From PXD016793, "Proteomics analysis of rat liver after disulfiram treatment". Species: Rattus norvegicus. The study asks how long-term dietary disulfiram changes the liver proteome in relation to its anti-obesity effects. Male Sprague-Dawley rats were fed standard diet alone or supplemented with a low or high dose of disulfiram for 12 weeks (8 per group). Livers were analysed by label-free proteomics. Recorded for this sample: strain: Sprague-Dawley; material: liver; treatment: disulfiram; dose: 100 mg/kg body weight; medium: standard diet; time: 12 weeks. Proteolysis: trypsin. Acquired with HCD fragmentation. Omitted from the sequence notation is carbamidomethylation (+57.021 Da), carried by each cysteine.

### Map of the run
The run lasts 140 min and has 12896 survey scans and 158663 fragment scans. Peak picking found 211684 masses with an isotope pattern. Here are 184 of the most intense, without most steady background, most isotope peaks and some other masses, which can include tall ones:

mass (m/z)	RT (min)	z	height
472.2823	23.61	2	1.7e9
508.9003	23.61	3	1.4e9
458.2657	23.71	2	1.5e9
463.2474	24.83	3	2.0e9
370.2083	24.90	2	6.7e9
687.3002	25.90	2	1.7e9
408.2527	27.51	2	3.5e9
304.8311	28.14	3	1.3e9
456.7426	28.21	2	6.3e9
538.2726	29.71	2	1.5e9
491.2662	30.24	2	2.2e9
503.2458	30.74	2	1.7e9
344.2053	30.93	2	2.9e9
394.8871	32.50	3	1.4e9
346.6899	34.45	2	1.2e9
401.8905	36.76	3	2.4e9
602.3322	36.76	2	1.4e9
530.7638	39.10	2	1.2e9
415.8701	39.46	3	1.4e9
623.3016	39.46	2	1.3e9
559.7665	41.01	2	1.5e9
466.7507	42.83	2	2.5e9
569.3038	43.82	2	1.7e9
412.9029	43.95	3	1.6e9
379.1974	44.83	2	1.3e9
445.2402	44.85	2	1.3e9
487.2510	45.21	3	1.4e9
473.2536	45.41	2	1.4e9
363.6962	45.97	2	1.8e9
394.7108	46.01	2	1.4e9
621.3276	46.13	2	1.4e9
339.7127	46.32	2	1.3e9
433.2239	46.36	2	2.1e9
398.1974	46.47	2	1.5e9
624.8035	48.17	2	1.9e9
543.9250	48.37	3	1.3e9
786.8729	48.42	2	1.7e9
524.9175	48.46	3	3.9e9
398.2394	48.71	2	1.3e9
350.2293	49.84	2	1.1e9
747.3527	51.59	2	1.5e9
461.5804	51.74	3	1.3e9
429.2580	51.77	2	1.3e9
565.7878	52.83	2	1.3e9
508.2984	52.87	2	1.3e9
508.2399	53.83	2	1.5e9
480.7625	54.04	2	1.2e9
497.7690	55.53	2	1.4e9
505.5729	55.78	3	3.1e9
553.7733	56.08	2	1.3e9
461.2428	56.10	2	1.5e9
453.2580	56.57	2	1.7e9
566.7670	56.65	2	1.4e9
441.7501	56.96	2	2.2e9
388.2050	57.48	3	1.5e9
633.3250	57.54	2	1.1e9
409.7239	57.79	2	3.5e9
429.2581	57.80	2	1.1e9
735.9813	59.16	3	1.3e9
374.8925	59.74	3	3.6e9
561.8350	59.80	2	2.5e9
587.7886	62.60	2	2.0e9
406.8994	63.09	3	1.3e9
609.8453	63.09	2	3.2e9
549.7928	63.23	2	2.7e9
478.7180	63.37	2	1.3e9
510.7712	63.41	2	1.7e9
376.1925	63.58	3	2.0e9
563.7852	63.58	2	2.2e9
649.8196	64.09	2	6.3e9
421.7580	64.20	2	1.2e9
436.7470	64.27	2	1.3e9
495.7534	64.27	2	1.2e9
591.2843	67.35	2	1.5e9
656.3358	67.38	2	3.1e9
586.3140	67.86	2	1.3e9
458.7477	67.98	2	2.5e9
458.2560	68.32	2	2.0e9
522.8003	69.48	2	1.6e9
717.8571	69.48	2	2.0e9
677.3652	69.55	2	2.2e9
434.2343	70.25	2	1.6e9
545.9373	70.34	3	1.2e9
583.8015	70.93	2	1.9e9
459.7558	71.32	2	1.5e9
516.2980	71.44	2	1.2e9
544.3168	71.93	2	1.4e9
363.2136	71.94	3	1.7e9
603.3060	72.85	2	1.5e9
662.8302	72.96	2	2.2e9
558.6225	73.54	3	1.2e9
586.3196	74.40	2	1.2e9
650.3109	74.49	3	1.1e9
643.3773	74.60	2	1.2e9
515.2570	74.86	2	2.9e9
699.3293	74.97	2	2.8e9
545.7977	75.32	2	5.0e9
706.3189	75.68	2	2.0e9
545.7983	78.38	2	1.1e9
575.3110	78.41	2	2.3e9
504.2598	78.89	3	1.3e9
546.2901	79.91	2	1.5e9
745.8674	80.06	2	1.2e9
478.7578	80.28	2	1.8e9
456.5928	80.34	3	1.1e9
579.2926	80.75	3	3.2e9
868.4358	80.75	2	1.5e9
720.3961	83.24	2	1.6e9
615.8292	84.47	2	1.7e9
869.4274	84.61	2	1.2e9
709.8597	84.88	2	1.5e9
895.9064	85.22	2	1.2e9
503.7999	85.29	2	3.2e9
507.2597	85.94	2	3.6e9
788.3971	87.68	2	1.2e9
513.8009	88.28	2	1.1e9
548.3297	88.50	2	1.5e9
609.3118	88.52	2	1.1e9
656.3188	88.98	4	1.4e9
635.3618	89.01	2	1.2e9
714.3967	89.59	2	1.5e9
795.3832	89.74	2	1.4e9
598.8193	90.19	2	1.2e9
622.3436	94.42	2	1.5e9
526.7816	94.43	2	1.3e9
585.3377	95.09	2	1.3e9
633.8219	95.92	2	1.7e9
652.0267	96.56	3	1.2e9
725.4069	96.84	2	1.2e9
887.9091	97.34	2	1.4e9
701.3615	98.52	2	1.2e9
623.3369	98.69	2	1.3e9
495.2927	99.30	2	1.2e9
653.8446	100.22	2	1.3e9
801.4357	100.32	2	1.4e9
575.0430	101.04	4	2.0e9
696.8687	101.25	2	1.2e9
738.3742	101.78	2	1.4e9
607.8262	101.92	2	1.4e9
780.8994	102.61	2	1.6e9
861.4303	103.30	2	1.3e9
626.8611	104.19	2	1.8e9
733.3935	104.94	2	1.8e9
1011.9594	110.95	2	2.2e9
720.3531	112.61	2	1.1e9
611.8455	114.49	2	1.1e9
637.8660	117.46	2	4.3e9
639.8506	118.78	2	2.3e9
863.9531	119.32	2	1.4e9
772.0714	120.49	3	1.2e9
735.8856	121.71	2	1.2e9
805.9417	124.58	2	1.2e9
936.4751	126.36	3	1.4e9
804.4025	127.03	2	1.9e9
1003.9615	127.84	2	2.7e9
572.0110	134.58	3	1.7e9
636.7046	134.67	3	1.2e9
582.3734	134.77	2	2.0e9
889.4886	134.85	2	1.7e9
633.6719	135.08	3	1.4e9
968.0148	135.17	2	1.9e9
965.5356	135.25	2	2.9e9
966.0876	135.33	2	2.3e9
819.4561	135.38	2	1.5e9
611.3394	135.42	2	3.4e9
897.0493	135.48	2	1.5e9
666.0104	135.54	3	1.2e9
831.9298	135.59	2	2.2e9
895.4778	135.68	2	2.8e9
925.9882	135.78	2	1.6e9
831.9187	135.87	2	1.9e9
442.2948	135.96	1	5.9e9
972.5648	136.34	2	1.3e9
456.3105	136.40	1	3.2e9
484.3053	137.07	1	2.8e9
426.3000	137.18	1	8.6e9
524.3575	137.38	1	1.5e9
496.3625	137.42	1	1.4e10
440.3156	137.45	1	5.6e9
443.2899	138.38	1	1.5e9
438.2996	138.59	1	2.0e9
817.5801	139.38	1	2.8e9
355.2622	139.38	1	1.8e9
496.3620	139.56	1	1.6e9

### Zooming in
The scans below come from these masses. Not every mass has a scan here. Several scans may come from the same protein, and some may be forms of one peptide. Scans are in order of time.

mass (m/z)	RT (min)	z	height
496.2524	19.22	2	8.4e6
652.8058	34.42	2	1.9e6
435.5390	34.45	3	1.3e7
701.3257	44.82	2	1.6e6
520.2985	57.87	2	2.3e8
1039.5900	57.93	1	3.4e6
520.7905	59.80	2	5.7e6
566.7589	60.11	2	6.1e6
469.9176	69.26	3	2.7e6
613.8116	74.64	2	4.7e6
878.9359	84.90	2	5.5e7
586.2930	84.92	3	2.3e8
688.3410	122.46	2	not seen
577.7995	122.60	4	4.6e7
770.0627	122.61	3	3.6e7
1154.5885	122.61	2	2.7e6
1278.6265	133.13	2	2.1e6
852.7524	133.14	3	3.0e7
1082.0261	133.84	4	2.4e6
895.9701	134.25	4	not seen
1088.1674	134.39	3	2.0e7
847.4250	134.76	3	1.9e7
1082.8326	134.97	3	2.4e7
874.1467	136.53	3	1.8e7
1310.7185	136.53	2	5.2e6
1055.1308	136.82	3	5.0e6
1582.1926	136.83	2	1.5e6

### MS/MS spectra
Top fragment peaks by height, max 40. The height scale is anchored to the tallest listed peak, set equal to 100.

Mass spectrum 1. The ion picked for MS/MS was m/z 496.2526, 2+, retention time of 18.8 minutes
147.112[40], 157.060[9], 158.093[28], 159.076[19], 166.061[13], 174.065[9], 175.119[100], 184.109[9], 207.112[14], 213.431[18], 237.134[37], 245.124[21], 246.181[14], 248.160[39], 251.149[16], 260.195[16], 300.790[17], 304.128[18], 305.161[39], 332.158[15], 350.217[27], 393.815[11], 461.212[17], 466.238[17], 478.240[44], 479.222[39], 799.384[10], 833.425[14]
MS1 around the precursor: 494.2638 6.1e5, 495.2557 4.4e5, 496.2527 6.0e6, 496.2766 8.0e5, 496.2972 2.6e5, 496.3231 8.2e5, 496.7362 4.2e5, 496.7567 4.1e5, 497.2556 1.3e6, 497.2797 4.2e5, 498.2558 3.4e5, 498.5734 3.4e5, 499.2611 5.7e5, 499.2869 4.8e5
Assigned peaks: -
First choice: no peptide assigned

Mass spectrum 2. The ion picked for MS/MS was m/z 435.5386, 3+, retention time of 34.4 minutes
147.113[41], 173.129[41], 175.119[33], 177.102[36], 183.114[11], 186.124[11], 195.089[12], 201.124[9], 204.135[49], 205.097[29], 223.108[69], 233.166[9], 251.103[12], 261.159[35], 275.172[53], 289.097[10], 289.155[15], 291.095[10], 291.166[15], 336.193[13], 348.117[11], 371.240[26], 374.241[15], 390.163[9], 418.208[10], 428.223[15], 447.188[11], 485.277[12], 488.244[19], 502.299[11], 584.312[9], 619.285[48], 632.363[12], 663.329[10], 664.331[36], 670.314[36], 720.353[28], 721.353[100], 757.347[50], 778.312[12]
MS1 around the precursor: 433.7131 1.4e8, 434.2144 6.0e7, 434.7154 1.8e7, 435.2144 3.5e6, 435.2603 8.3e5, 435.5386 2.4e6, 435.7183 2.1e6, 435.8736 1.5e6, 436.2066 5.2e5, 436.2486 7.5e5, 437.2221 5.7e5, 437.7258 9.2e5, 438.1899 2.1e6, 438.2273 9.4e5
Assigned peaks:
ion	m/z
y1 +K	147.113
y3 +GS	291.166
y4 +H	428.223
y6 +GV	584.312
b4++	251.103
b7 +GYG	778.312
First choice: (+42.01)-AYHSGYGVHGSK
Certainty: 0.90
From: Protein YIF1 (Yif1a, F7F3S4)

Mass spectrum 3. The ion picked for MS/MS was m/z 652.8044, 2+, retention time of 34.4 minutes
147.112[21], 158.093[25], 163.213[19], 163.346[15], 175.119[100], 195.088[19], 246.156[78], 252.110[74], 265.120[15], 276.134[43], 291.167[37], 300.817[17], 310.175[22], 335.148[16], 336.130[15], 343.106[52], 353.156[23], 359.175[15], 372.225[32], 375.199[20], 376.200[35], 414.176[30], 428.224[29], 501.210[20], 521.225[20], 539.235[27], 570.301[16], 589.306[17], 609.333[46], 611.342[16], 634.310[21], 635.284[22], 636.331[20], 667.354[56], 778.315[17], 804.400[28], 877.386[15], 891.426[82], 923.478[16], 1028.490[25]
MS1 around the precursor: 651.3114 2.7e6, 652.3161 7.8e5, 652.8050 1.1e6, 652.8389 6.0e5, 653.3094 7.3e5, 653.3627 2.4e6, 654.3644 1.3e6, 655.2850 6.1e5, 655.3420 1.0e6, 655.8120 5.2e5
Same neutral mass as scan 2, in a different charge state and at about the same time. Shared peaks include scan 2's b7, y1, y3 and y4.
Assigned peaks:
ion	m/z
y1 +K	147.112
y3 +GS	291.167
y4 +H	428.224
y8	804.400
y9 +S	891.426
y10 +H	1028.490
b3 +(+42.01)-AYH	414.176
b4 +S	501.210
b7 +GYG	778.315
b8 +V	877.386
First choice: (+42.01)-AYHSGYGVHGSK
Certainty: 0.99
From: Protein YIF1 (Yif1a, F7F3S4)

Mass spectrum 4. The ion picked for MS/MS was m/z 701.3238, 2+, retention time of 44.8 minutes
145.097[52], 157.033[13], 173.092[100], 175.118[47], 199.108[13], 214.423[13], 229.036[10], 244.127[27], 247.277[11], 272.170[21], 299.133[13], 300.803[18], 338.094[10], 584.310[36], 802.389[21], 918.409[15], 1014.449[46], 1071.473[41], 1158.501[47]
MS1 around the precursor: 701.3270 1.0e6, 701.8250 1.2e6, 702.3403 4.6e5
Assigned peaks:
ion	m/z
y1 +R	175.118
y2 +P	272.170
y6	584.310
y8 +SM	802.389
y10 +PD	1014.449
y11 +G	1071.473
y12 +S	1158.501
b2 +TA	173.092
b3 +A	244.127
a2	145.097
PT internal	199.108
First choice: TAASGPDSMGGPTPR
Certainty: 0.99
From: Protein YIF1 (Yif1a, F7F3S4)

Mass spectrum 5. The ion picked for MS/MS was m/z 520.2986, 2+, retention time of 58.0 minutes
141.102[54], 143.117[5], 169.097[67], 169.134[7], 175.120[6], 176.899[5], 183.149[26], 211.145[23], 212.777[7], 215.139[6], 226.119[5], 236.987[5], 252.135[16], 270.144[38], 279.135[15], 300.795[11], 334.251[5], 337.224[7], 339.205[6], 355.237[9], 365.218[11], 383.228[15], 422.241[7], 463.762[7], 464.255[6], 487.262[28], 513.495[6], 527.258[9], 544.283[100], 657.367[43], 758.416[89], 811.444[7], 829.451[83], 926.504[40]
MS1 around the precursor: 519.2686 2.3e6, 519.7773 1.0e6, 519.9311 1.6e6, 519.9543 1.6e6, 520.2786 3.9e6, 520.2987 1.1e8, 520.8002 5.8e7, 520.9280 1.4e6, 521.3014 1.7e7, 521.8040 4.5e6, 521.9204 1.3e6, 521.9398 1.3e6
Assigned peaks:
ion	m/z
y1 +R	175.120
y4 +PNT	487.262
y5 +G	544.283
y6 +L	657.367
y7 +T	758.416
y8 +A	829.451
y9 +P	926.504
b2 +IP	211.145
b4 +AT	383.228
y5-NH3	527.258
y8-H2O	811.444
b4-H2O	365.218
a2	183.149
a4	355.237
PA-CO internal	141.102
PA internal	169.097
TL internal	215.139
PAT-H2O internal	252.135
PAT internal	270.144
First choice: IPATLGPNTR
Certainty: 0.99
From: UDP-glucuronosyltransferase 2B37 (Ugt2b37, P19488)

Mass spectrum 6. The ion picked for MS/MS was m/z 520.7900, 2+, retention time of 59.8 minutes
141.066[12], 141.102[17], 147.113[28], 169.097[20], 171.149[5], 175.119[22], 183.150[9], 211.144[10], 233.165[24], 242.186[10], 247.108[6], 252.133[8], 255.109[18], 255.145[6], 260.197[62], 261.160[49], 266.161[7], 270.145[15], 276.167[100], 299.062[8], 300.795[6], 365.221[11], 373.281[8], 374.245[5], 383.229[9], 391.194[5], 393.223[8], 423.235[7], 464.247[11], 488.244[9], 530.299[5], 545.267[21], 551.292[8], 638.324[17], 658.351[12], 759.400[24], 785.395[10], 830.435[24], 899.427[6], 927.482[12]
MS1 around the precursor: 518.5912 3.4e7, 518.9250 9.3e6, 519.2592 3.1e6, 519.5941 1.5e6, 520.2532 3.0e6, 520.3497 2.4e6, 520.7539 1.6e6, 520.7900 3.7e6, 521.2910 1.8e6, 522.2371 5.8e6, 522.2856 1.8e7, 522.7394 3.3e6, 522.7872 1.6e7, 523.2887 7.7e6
Relative to scan 5, this peptide measures about 0.98 Da heavier. Shared peaks include that scan's b2, b4 and y1. Moved by the same mass: that scan's y4 to 488.244, y5 to 545.267, y6 to 658.351, y7 to 759.400, y8 to 830.435.
Assigned peaks:
ion	m/z
y1 +R	175.119
y2 +T	276.167
y3 +N(+0.98)	391.194
y4 +P	488.244
y5 +G	545.267
y6 +L	658.351
y7 +T	759.400
y8 +A	830.435
y9 +P	927.482
y9++	464.247
b2 +IP	211.144
b4 +AT	383.229
b4-H2O	365.221
a2	183.150
PA-CO internal	141.102
PA internal	169.097
PAT-H2O internal	252.133
PAT internal	270.145
First choice: IPATLGPN(+0.98)TR
Certainty: 0.99
From: UDP-glucuronosyltransferase 2B37 (Ugt2b37, P19488)

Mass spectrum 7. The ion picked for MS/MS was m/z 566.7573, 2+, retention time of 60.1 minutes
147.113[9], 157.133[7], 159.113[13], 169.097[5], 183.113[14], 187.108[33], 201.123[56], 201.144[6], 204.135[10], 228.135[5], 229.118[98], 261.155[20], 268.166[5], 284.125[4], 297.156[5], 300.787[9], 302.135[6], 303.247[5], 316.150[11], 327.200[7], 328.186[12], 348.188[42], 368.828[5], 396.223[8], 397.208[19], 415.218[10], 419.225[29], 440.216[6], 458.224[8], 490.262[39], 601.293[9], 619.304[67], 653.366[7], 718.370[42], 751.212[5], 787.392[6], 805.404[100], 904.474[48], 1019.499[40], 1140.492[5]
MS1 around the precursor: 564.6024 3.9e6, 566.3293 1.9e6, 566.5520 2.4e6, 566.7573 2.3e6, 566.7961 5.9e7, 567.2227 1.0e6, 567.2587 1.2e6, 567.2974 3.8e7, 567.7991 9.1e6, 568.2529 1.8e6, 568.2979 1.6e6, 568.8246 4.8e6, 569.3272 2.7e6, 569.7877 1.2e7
Assigned peaks: -
First choice: no reliable match
Several fragments fit a peptide of similar m/z: IDVSVEAASGGK (2+, m/z 566.80): y1 147.113, y2 204.135, b2 229.118, y3 261.155, b3 328.186, y4 348.188, b4 415.218, y5 419.225, y6 490.262, y7 619.304, y8 718.370, y9 805.404, y10 904.474, y11 1019.499

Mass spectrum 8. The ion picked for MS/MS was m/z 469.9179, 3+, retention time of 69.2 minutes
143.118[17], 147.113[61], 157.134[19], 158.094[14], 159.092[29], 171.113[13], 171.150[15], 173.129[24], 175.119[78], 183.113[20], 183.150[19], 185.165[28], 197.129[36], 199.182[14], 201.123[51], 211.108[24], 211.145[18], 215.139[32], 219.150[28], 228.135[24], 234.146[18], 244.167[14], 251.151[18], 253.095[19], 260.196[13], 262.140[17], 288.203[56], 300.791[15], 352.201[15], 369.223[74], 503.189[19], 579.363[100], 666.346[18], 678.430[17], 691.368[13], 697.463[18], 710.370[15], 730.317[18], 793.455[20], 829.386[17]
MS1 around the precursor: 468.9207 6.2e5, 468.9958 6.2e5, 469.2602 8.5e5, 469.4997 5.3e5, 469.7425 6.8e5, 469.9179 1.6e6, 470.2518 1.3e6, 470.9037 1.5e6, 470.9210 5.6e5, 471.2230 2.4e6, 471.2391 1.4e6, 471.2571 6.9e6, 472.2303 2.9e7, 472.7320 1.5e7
Assigned peaks:
ion	m/z
y1 +R	175.119
y3 +PP	369.223
y5 +PL	579.363
y6 +V	678.430
y7 +D	793.455
b2 +VQ	228.135
b6	730.317
b7 +V	829.386
y1-NH3	158.094
y3-NH3	352.201
b2-NH3	211.108
YSHD internal	503.189
First choice: VQYSHDVPLPPR
Certainty: 0.99
From: Protein YIF1 (Yif1a, F7F3S4)

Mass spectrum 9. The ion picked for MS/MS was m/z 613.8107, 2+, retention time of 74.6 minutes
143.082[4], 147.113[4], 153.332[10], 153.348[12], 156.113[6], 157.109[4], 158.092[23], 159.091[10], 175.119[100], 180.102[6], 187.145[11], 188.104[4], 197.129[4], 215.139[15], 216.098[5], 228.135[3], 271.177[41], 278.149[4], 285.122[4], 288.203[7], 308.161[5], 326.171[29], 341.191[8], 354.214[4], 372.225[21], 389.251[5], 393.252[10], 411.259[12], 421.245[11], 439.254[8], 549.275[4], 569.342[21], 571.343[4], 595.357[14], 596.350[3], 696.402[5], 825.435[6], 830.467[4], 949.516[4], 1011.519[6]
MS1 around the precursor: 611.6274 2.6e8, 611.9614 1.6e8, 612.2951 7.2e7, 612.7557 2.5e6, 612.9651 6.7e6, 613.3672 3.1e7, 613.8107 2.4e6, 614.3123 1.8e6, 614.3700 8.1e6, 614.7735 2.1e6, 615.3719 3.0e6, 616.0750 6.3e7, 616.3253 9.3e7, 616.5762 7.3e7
Assigned peaks:
ion	m/z
y1 +K	147.113
y3 +HG	341.191
y6 +ILE	696.402
y7 +E	825.435
y8 +W	1011.519
b2 +NT	216.098
a2	188.104
immonium W	159.091
First choice: NTWEILEHGK
Certainty: 0.90
From: Thiosulfate sulfurtransferase like domain containing 3 (Tstd3, A0ABK0LHM8)

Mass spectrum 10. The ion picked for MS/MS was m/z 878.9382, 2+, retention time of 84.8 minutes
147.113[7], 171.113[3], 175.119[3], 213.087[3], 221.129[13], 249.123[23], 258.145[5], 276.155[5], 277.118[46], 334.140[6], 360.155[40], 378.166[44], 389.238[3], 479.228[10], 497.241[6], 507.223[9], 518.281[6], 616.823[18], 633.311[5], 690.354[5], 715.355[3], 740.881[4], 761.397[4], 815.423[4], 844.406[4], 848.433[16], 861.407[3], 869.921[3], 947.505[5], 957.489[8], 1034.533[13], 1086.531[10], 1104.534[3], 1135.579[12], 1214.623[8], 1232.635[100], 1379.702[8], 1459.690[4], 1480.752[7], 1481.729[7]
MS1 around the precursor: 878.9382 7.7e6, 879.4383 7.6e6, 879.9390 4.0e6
Assigned peaks:
ion	m/z
y1 +K	147.113
y2 +E	276.155
y3 +L	389.238
y4 +E	518.281
y5 +D	633.311
y6 +K	761.397
y7 +S	848.433
y8 +V	947.505
y9 +S	1034.533
y10 +T	1135.579
y11 +P	1232.635
y11++	616.823
y12 +F	1379.702
y12++	690.354
y13 +T	1480.752
y13++	740.881
b2 +FE	277.118
b3 +T	378.166
b13	1481.729
y2-H2O	258.145
y11-H2O	1214.623
b3-H2O	360.155
b4-H2O	507.223
a2	249.123
p-H2O++	869.921
First choice: FETFPTSVSKDELEK
Certainty: 0.99
From: UDP-glucuronosyltransferase 2B37 (Ugt2b37, P19488)

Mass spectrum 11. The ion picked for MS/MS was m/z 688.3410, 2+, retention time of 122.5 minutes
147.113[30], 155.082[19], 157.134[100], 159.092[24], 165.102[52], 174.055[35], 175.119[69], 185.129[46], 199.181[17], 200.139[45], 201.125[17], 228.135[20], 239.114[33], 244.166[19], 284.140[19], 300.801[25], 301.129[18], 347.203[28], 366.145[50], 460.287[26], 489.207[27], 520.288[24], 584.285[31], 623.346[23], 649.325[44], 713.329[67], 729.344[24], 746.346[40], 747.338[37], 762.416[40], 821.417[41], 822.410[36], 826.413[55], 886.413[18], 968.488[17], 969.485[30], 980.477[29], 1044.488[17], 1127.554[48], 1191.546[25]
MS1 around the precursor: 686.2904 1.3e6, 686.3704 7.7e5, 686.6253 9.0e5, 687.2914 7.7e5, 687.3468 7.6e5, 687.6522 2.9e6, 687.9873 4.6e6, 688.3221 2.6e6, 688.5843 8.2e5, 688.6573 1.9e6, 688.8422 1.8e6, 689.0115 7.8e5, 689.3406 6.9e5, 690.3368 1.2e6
Assigned peaks:
ion	m/z
y1 +R	175.119
y4 +YVM(+15.99)	584.285
y5 +E	713.329
y6 +I	826.413
y7 +W(+31.99)	1044.488
y8 +F	1191.546
b2 +AI	185.129
y4-CH4SO	520.288
y6-CH4SO	762.416
y8-CH4SO	1127.554
a2	157.134
immonium W	159.092
First choice: AIFW(+31.99)IEYVM(+15.99)R
Certainty: 0.90
From: UDP-glucuronosyltransferase 2B37 (Ugt2b37, P19488)

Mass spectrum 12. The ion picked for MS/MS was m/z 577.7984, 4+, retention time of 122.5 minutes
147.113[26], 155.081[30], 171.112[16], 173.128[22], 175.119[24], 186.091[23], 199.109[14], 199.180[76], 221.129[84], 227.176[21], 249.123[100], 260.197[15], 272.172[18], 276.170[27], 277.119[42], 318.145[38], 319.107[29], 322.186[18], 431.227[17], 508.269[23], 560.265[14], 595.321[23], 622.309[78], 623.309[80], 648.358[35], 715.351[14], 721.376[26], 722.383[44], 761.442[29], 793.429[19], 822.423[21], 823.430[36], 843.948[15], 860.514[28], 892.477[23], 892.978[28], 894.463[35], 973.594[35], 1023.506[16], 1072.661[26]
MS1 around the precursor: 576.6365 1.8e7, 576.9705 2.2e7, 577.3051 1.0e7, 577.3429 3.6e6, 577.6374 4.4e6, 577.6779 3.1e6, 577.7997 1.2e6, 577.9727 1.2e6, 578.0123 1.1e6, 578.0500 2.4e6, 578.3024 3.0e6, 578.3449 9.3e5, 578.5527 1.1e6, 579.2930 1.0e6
Relative to scan 10, the neutral mass is about 551.30 Da heavier. Recurring here: that scan's b2 and y1. Moved by the same mass, divided by the ion's charge: that scan's y11++ to 892.477 (y15++ here).
Assigned peaks:
ion	m/z
y1 +K	147.113
y2 +I	260.197
y13++	793.429
y14++ +T	843.948
y15++ +P	892.477
y15+++	595.321
b2 +FE	277.119
a2	249.123
y15++ isotope	892.978
First choice: FETFPTSVSKDELEKYFIK
Certainty: 0.90
From: UDP-glucuronosyltransferase 2B37 (Ugt2b37, P19488)
Likely co-fragmented peptide: FKPGYLEATVNWFR (3+, m/z 576.64): y1 175.119, b2 276.170, y2 322.186, y3 508.269, y4 622.309, y5 721.376, y6 822.423

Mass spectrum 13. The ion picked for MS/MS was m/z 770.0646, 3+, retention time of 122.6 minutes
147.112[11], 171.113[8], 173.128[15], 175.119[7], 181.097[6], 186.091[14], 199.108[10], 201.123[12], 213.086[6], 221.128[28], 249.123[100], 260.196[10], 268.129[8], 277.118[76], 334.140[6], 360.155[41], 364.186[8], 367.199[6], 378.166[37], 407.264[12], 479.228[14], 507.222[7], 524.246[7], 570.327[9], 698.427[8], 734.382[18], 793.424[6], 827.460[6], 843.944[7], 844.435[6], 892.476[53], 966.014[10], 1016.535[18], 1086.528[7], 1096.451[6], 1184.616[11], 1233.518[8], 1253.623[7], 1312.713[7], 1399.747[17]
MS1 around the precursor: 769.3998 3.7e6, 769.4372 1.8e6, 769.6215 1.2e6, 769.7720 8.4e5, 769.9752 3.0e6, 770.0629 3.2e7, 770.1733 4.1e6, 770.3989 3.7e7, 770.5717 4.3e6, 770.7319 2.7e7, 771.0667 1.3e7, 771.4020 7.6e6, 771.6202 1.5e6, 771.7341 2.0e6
The same neutral mass as scan 12, at another charge and at about the same time. Shared peaks include that scan's b2, y1, y2, y13++, y14++ and y15++.
Assigned peaks:
ion	m/z
y1 +K	147.112
y2 +I	260.196
y3 +F	407.264
y4 +Y	570.327
y5 +K	698.427
y6 +E	827.460
y9 +DEL	1184.616
y10 +K	1312.713
y11 +S	1399.747
y13++ +SV	793.424
y14++ +T	843.944
y15++ +P	892.476
y16++ +F	966.014
y17++ +T	1016.535
b2 +FE	277.118
b3 +T	378.166
b3-H2O	360.155
b4-H2O	507.222
a2	249.123
PT-CO internal	171.113
PT-H2O internal	181.097
PT internal	199.108
First choice: FETFPTSVSKDELEKYFIK
Certainty: 0.99
From: UDP-glucuronosyltransferase 2B37 (Ugt2b37, P19488)

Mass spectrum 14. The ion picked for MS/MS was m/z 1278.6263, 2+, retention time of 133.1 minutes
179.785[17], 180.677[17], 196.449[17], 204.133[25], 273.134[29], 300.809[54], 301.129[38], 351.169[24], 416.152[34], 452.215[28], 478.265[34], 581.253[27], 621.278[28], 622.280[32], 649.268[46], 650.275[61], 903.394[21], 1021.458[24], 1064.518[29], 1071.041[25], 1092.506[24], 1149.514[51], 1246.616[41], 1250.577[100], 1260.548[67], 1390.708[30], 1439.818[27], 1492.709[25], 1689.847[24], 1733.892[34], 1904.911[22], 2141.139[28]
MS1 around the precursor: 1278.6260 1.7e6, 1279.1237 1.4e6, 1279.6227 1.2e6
Assigned peaks:
ion	m/z
y2 +GK	204.133
y3 +M(+15.99)	351.169
y4 +T	452.215
y5 +E	581.253
y10	1064.518
y13 +LGR	1390.708
y16 +TEI	1733.892
y19++ +PFY	1071.041
b2 +NW	301.129
b3 +D	416.152
b12	1492.709
b16	1904.911
y14-CH4SO	1439.818
a2	273.134
p-CH4SO++	1246.616
First choice: NWDPFYTEILGRPTTLAETM(+15.99)GK
Certainty: 0.90
From: UDP-glucuronosyltransferase 2B37 (Ugt2b37, P19488)

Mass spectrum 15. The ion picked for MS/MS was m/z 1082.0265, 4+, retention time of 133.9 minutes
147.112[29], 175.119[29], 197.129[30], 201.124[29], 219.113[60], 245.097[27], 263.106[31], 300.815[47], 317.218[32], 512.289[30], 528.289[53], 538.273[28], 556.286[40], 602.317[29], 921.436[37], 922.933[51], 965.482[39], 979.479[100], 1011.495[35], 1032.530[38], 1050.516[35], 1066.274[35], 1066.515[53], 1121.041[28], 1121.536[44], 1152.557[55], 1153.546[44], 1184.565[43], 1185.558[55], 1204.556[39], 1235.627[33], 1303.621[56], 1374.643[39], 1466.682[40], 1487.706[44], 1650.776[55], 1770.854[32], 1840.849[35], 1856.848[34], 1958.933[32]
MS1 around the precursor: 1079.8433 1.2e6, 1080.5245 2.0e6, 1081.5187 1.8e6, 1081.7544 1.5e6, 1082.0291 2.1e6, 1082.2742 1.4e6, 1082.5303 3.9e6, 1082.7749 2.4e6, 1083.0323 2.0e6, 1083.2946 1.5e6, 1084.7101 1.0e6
Assigned peaks:
ion	m/z
y1 +K	147.112
y3 +VA	317.218
y16	1840.849
y21++	1184.565
b2 +AF	219.113
b5 +VTH	556.286
b11	1011.495
b13 +YE	1303.621
b14 +A	1374.643
b15 +I	1487.706
b16 +Y	1650.776
b18++ +HG	922.933
b19++ +I	979.479
y2-NH3	201.124
b5-H2O	538.273
a5	528.289
PM(+15.99) internal	245.097
First choice: AFVTHGGANGVYEAIYHGIPM(+15.99)IGIPMFGEQHDNIAHM(+15.99)VAK
Certainty: 0.35
Lower-ranked matches: AFVTHGGANGVYEAIYHGIPM(+15.99)IGIPM(+15.99)FGEQHDNIAHMVAK (0.35); AFVTHGGANGVYEAIYHGIPMIGIPM(+15.99)FGEQHDNIAHM(+15.99)VAK (0.15)
From: UDP-glucuronosyltransferase 2B37 (Ugt2b37, P19488)

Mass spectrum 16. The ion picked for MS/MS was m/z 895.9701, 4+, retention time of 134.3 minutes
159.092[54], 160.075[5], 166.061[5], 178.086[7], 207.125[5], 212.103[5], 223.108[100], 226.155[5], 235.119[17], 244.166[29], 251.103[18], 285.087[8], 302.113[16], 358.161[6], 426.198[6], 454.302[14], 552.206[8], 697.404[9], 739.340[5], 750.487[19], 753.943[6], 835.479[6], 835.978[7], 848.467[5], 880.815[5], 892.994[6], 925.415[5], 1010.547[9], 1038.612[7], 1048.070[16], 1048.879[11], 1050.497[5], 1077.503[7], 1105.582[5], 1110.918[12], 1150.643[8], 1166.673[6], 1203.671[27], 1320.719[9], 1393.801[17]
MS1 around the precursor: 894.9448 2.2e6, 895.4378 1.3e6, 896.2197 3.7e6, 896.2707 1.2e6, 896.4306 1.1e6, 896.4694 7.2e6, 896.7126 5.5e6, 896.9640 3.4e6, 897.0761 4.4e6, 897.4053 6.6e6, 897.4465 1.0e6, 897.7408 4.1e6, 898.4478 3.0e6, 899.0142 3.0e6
Assigned peaks:
ion	m/z
y2 +PK	244.166
y4 +PL	454.302
y7 +PAK	750.487
y9 +CK	1038.612
y10 +Q	1166.673
y13 +GGL	1393.801
y13++	697.404
y14++ +I	753.943
y15++ +Y	835.479
y16++ +D	892.994
y19++ +PNV	1048.070
y22++ +PTL	1203.671
y23+++ +H	848.467
y24++ +P	1320.719
y24+++	880.815
y27+++ +LEF	1010.547
y28+++ +D	1048.879
y29+++ +W	1110.918
b2 +SY	251.103
b4 +WD	552.206
y2-H2O	226.155
a2	223.108
PH-CO internal	207.125
PN internal	212.103
PH internal	235.119
WD internal	302.113
DLE internal	358.161
PNVD internal	426.198
immonium W	159.092
y15++ isotope	835.978
First choice: SYWDLEFPHPTLPNVDYIGGLQCKPAKPLPK
Certainty: 0.90
From: UDP-glucuronosyltransferase 2B37 (Ugt2b37, P19488)

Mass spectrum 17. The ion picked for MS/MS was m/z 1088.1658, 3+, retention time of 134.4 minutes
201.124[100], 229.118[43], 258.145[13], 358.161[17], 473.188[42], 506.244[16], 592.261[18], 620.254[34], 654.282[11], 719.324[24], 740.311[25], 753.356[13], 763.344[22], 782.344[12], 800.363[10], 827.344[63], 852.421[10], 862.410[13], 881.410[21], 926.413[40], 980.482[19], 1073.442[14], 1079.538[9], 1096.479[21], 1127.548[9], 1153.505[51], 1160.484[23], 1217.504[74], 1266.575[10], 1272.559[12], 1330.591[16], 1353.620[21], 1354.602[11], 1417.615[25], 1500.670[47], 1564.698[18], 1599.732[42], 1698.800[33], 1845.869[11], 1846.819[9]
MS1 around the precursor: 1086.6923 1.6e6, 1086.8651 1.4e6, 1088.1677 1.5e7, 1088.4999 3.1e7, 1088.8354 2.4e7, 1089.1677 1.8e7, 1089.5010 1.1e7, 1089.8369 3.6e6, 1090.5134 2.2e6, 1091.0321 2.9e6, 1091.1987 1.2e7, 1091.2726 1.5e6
Assigned peaks:
ion	m/z
y4	506.244
y6 +SM(+15.99)	740.311
y7 +S	827.344
y8 +V	926.413
y9 +M(+15.99)	1073.442
y10 +S	1160.484
y11 +G	1217.504
y12 +L	1330.591
y13 +S	1417.615
y14 +F	1564.698
b2 +DI	229.118
b3 +E	358.161
b4 +D	473.188
b5 +F	620.254
b6 +V	719.324
b14	1500.670
b15 +V	1599.732
b15++	800.363
b16 +V	1698.800
b17 +F	1845.869
y2-H2O	258.145
y7-CH4SO	763.344
y8-CH4SO	862.410
y10-CH4SO	1096.479
y11-CH4SO	1153.505
y13-CH4SO	1353.620
a2	201.124
a5	592.261
First choice: DIEDFVQSSGEHGVVVFSLGSM(+15.99)VSSM(+15.99)TEEK
Certainty: 0.99
From: UDP-glucuronosyltransferase 2B37 (Ugt2b37, P19488)

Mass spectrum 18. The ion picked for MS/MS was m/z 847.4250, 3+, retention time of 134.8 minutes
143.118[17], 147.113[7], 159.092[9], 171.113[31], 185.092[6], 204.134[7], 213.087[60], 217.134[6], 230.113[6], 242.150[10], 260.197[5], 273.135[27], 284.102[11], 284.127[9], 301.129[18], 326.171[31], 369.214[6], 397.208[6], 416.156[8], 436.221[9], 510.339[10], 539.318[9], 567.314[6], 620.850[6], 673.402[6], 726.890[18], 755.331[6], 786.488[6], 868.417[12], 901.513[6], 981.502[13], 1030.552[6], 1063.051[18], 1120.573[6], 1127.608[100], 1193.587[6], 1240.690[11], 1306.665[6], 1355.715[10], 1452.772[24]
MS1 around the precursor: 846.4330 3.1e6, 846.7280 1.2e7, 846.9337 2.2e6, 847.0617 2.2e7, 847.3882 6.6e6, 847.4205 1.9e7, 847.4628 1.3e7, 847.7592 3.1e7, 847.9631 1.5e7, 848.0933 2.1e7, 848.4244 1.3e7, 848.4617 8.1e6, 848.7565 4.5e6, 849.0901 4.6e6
Relative to scan 14, this peptide measures about 15.98 Da lighter. Recurring here: that scan's b2, b3 and y2. Moved by the same mass, divided by the ion's charge: scan 14's y4 to 436.221, y19++ to 1063.051.
Assigned peaks:
ion	m/z
y1 +K	147.113
y2 +G	204.134
y4 +TM	436.221
y19++	1063.051
y20++ +D	1120.573
b2 +NW	301.129
b3 +D	416.156
b2-NH3	284.102
a2	273.135
immonium W	159.092
First choice: NWDPFYTEILGRPTTLAETMGK
Certainty: 0.60
From: UDP-glucuronosyltransferase 2B37 (Ugt2b37, P19488), if the peptide is right

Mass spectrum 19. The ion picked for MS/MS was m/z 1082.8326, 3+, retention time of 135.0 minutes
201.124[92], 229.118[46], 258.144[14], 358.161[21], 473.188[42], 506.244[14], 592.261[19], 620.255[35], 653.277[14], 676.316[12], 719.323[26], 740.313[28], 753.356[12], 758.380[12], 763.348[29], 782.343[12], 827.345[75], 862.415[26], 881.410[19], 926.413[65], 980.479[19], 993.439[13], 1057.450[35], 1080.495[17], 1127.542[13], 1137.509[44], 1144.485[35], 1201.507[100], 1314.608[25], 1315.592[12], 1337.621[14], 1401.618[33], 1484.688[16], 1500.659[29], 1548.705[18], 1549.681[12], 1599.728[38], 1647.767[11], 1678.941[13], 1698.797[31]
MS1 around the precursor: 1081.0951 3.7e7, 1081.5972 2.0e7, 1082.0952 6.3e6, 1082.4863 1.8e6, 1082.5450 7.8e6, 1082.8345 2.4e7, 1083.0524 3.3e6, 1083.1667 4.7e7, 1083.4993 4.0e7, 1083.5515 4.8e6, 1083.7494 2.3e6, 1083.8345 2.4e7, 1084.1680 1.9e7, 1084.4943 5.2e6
Relative to scan 17, the neutral mass is about 16.00 Da lighter. The peaks in common include that scan's b6, b14, b15, b16, y4, y6, y7 and y8. Shifted by that mass: that scan's y9 to 1057.450, y10 to 1144.485, y11 to 1201.507, y14 to 1548.705.
Assigned peaks:
ion	m/z
y4	506.244
y5 +M(+15.99)	653.277
y6 +S	740.313
y7 +S	827.345
y8 +V	926.413
y9 +M	1057.450
y10 +S	1144.485
y11 +G	1201.507
y14 +FSL	1548.705
y15 +V	1647.767
b2 +DI	229.118
b3 +E	358.161
b4 +D	473.188
b5 +F	620.255
b6 +V	719.323
b14	1500.659
b15 +V	1599.728
b16 +V	1698.797
y2-H2O	258.144
y6-CH4SO	676.316
y7-CH4SO	763.348
y8-CH4SO	862.415
y11-CH4SO	1137.509
y13-CH4SO	1337.621
y14-CH4SO	1484.688
a2	201.124
a5	592.261
First choice: DIEDFVQSSGEHGVVVFSLGSMVSSM(+15.99)TEEK
Certainty: 0.99
From: UDP-glucuronosyltransferase 2B37 (Ugt2b37, P19488)

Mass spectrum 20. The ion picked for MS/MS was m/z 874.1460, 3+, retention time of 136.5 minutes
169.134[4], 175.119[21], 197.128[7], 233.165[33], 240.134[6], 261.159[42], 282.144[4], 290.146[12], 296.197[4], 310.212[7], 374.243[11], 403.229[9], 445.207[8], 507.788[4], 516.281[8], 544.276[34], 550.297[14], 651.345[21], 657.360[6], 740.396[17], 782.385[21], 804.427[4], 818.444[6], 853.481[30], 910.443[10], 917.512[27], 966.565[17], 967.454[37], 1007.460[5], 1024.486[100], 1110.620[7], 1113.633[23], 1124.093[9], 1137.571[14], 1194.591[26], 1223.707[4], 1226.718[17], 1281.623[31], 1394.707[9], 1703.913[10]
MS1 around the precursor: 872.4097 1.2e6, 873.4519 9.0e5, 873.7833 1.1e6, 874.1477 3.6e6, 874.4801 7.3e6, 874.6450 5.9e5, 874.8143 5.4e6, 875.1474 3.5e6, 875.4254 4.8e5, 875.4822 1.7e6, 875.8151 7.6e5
Assigned peaks:
ion	m/z
y1 +R	175.119
y2 +D	290.146
y3 +I	403.229
y4 +F	550.297
y5 +T	651.345
y6 +M	782.385
y7 +Q	910.443
y9 +GG	1024.486
y10 +L	1137.571
y11 +G	1194.591
y12 +S	1281.623
y13 +L	1394.707
y16 +PVI	1703.913
y21++	1124.093
b2 +FI	261.159
b3 +L	374.243
b7	818.444
b8 +V	917.512
b10 +PV	1113.633
b11 +I	1226.718
y9-NH3	1007.460
a2	233.165
VP-CO internal	169.134
VP internal	197.128
PPS internal	282.144
VPV internal	296.197
PVI internal	310.212
PPSY internal	445.207
PPSYV internal	544.276
First choice: FILPPSYVPVILSGLGGQMTFIDR
Certainty: 0.99
From: UDP-glucuronosyltransferase 2B37 (Ugt2b37, P19488)

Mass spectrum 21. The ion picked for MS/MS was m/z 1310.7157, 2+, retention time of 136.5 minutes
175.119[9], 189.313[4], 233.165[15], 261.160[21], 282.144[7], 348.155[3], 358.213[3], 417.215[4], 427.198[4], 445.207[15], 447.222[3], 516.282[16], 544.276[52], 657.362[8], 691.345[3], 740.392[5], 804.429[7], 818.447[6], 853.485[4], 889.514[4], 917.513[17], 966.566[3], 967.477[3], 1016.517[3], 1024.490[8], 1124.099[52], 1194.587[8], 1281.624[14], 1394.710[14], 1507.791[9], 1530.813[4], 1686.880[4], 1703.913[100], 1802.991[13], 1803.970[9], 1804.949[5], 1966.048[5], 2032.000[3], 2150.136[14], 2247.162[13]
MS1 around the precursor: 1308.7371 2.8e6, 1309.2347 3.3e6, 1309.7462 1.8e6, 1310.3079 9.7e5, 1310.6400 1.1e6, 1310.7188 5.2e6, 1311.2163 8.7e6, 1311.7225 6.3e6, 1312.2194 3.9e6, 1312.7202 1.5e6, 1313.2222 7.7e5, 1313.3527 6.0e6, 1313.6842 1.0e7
Same neutral mass as scan 20, at another charge and at about the same time. The peaks in common include that scan's b8, y1, y9, y11, y12, y13, y16 and y21++.
Assigned peaks:
ion	m/z
y1 +R	175.119
y8	967.477
y9 +G	1024.490
y11 +GL	1194.587
y12 +S	1281.624
y13 +L	1394.710
y14 +I	1507.791
y16 +PV	1703.913
y17 +V	1802.991
y18 +Y	1966.048
y20 +PS	2150.136
y21 +P	2247.162
y21++	1124.099
b2 +FI	261.160
b7	818.447
b8 +V	917.513
y16-NH3	1686.880
a2	233.165
a8	889.514
PPS internal	282.144
PSY internal	348.155
PPSY internal	445.207
PSYV internal	447.222
PPSYV internal	544.276
First choice: FILPPSYVPVILSGLGGQMTFIDR
Certainty: 0.99
From: UDP-glucuronosyltransferase 2B37 (Ugt2b37, P19488)

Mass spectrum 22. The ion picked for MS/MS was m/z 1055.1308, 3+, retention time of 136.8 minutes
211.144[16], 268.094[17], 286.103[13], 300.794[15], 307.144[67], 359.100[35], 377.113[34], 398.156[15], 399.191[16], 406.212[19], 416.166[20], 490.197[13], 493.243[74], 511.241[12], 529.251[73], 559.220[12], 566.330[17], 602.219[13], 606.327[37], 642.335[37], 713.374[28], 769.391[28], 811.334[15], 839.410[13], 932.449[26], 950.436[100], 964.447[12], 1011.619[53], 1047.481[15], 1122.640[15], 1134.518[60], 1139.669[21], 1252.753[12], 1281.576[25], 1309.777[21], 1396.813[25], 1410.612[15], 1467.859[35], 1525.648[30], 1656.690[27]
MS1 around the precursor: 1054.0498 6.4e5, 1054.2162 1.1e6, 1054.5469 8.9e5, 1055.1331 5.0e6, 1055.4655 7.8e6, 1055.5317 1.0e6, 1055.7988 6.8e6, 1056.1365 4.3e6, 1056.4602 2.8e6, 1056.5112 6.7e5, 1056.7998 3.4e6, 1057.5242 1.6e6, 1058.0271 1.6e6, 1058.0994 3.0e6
Assigned peaks:
ion	m/z
y2 +CK	307.144
y3 +V	406.212
y4 +S	493.243
y5 +L	606.327
y6 +Y	769.391
y7 +Y	932.449
y8 +D	1047.481
y9 +S	1134.518
y10 +F	1281.576
y11 +E	1410.612
y12 +D	1525.648
y13 +M	1656.690
b3 +DTC	377.113
b4 +L	490.197
b7 +SFS	811.334
b3-H2O	359.100
b5-H2O	559.220
PL internal	211.144
PLLQN internal	566.330
First choice: DTCLSFSPLLQNMMDEFSDYYLSVCK
Certainty: 0.99
From: UDP-glucuronosyltransferase 2B37 (Ugt2b37, P19488)

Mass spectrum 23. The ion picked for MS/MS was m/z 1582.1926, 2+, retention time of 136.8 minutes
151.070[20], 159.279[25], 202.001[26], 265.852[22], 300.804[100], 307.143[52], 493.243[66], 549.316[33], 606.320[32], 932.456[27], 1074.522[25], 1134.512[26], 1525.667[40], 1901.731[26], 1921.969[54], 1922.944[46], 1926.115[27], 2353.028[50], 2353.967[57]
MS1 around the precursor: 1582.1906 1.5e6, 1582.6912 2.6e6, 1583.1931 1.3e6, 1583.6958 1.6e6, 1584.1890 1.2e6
The same neutral mass as scan 22, at another charge and at about the same time. The peaks in common include that scan's y2, y4, y5, y7, y9 and y12.
Assigned peaks:
ion	m/z
y2 +CK	307.143
y4 +SV	493.243
y5 +L	606.320
y7 +YY	932.456
y9 +SD	1134.512
y12 +DEF	1525.667
y19	2353.028
First choice: DTCLSFSPLLQNMMDEFSDYYLSVCK
Certainty: 0.90
From: UDP-glucuronosyltransferase 2B37 (Ugt2b37, P19488)

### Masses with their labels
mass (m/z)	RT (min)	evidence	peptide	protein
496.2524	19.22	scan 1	unknown	-
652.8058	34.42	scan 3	(+42.01)-AYHSGYGVHGSK	Yif1a
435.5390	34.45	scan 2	(+42.01)-AYHSGYGVHGSK	Yif1a
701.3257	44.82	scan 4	TAASGPDSMGGPTPR	Yif1a
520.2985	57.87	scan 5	IPATLGPNTR	Ugt2b37
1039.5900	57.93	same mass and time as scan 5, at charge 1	IPATLGPNTR	Ugt2b37
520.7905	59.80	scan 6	IPATLGPN(+0.98)TR	Ugt2b37
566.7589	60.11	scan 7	unknown	-
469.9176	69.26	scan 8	VQYSHDVPLPPR	Yif1a
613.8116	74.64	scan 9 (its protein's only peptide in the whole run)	NTWEILEHGK	Tstd3 (rests on one peptide)
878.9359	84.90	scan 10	FETFPTSVSKDELEK	Ugt2b37
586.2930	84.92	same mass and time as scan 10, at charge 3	FETFPTSVSKDELEK	Ugt2b37
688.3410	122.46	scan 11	AIFW(+31.99)IEYVM(+15.99)R	Ugt2b37
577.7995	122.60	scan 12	FETFPTSVSKDELEKYFIK	Ugt2b37
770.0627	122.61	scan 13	FETFPTSVSKDELEKYFIK	Ugt2b37
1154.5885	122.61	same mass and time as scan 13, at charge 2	FETFPTSVSKDELEKYFIK	Ugt2b37
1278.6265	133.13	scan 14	NWDPFYTEILGRPTTLAETM(+15.99)GK	Ugt2b37
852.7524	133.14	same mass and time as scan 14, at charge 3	NWDPFYTEILGRPTTLAETM(+15.99)GK	Ugt2b37
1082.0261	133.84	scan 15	AFVTHGGANGVYEAIYHGIPM(+15.99)IGIPMFGEQHDNIAHM(+15.99)VAK (site uncertain)	Ugt2b37
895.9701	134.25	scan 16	SYWDLEFPHPTLPNVDYIGGLQCKPAKPLPK	Ugt2b37
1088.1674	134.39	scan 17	DIEDFVQSSGEHGVVVFSLGSM(+15.99)VSSM(+15.99)TEEK	Ugt2b37
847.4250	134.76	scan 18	NWDPFYTEILGRPTTLAETMGK (uncertain)	Ugt2b37, if the peptide is right
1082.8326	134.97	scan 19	DIEDFVQSSGEHGVVVFSLGSMVSSM(+15.99)TEEK	Ugt2b37
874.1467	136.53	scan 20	FILPPSYVPVILSGLGGQMTFIDR	Ugt2b37
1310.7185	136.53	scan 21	FILPPSYVPVILSGLGGQMTFIDR	Ugt2b37
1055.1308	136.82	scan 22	DTCLSFSPLLQNMMDEFSDYYLSVCK	Ugt2b37
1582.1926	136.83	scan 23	DTCLSFSPLLQNMMDEFSDYYLSVCK	Ugt2b37

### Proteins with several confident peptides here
- Scans 2, 3, 4 and 8: 3 peptides of Protein YIF1 (Yif1a, F7F3S4). These scans cover residues 2-13, 120-131 and 251-265 of its 293 residues.
- Scans 5, 6, 10, 11, 12, 13, 14, 15, 16, 17, 19, 20, 21, 22 and 23: 10 peptides of UDP-glucuronosyltransferase 2B37 (Ugt2b37, P19488). These scans cover residues 74-92, 104-129, 188-211, 232-253, 261-321, 344-353, 371-410 and 461-470 of its 530 residues. Scan 18 may belong here too.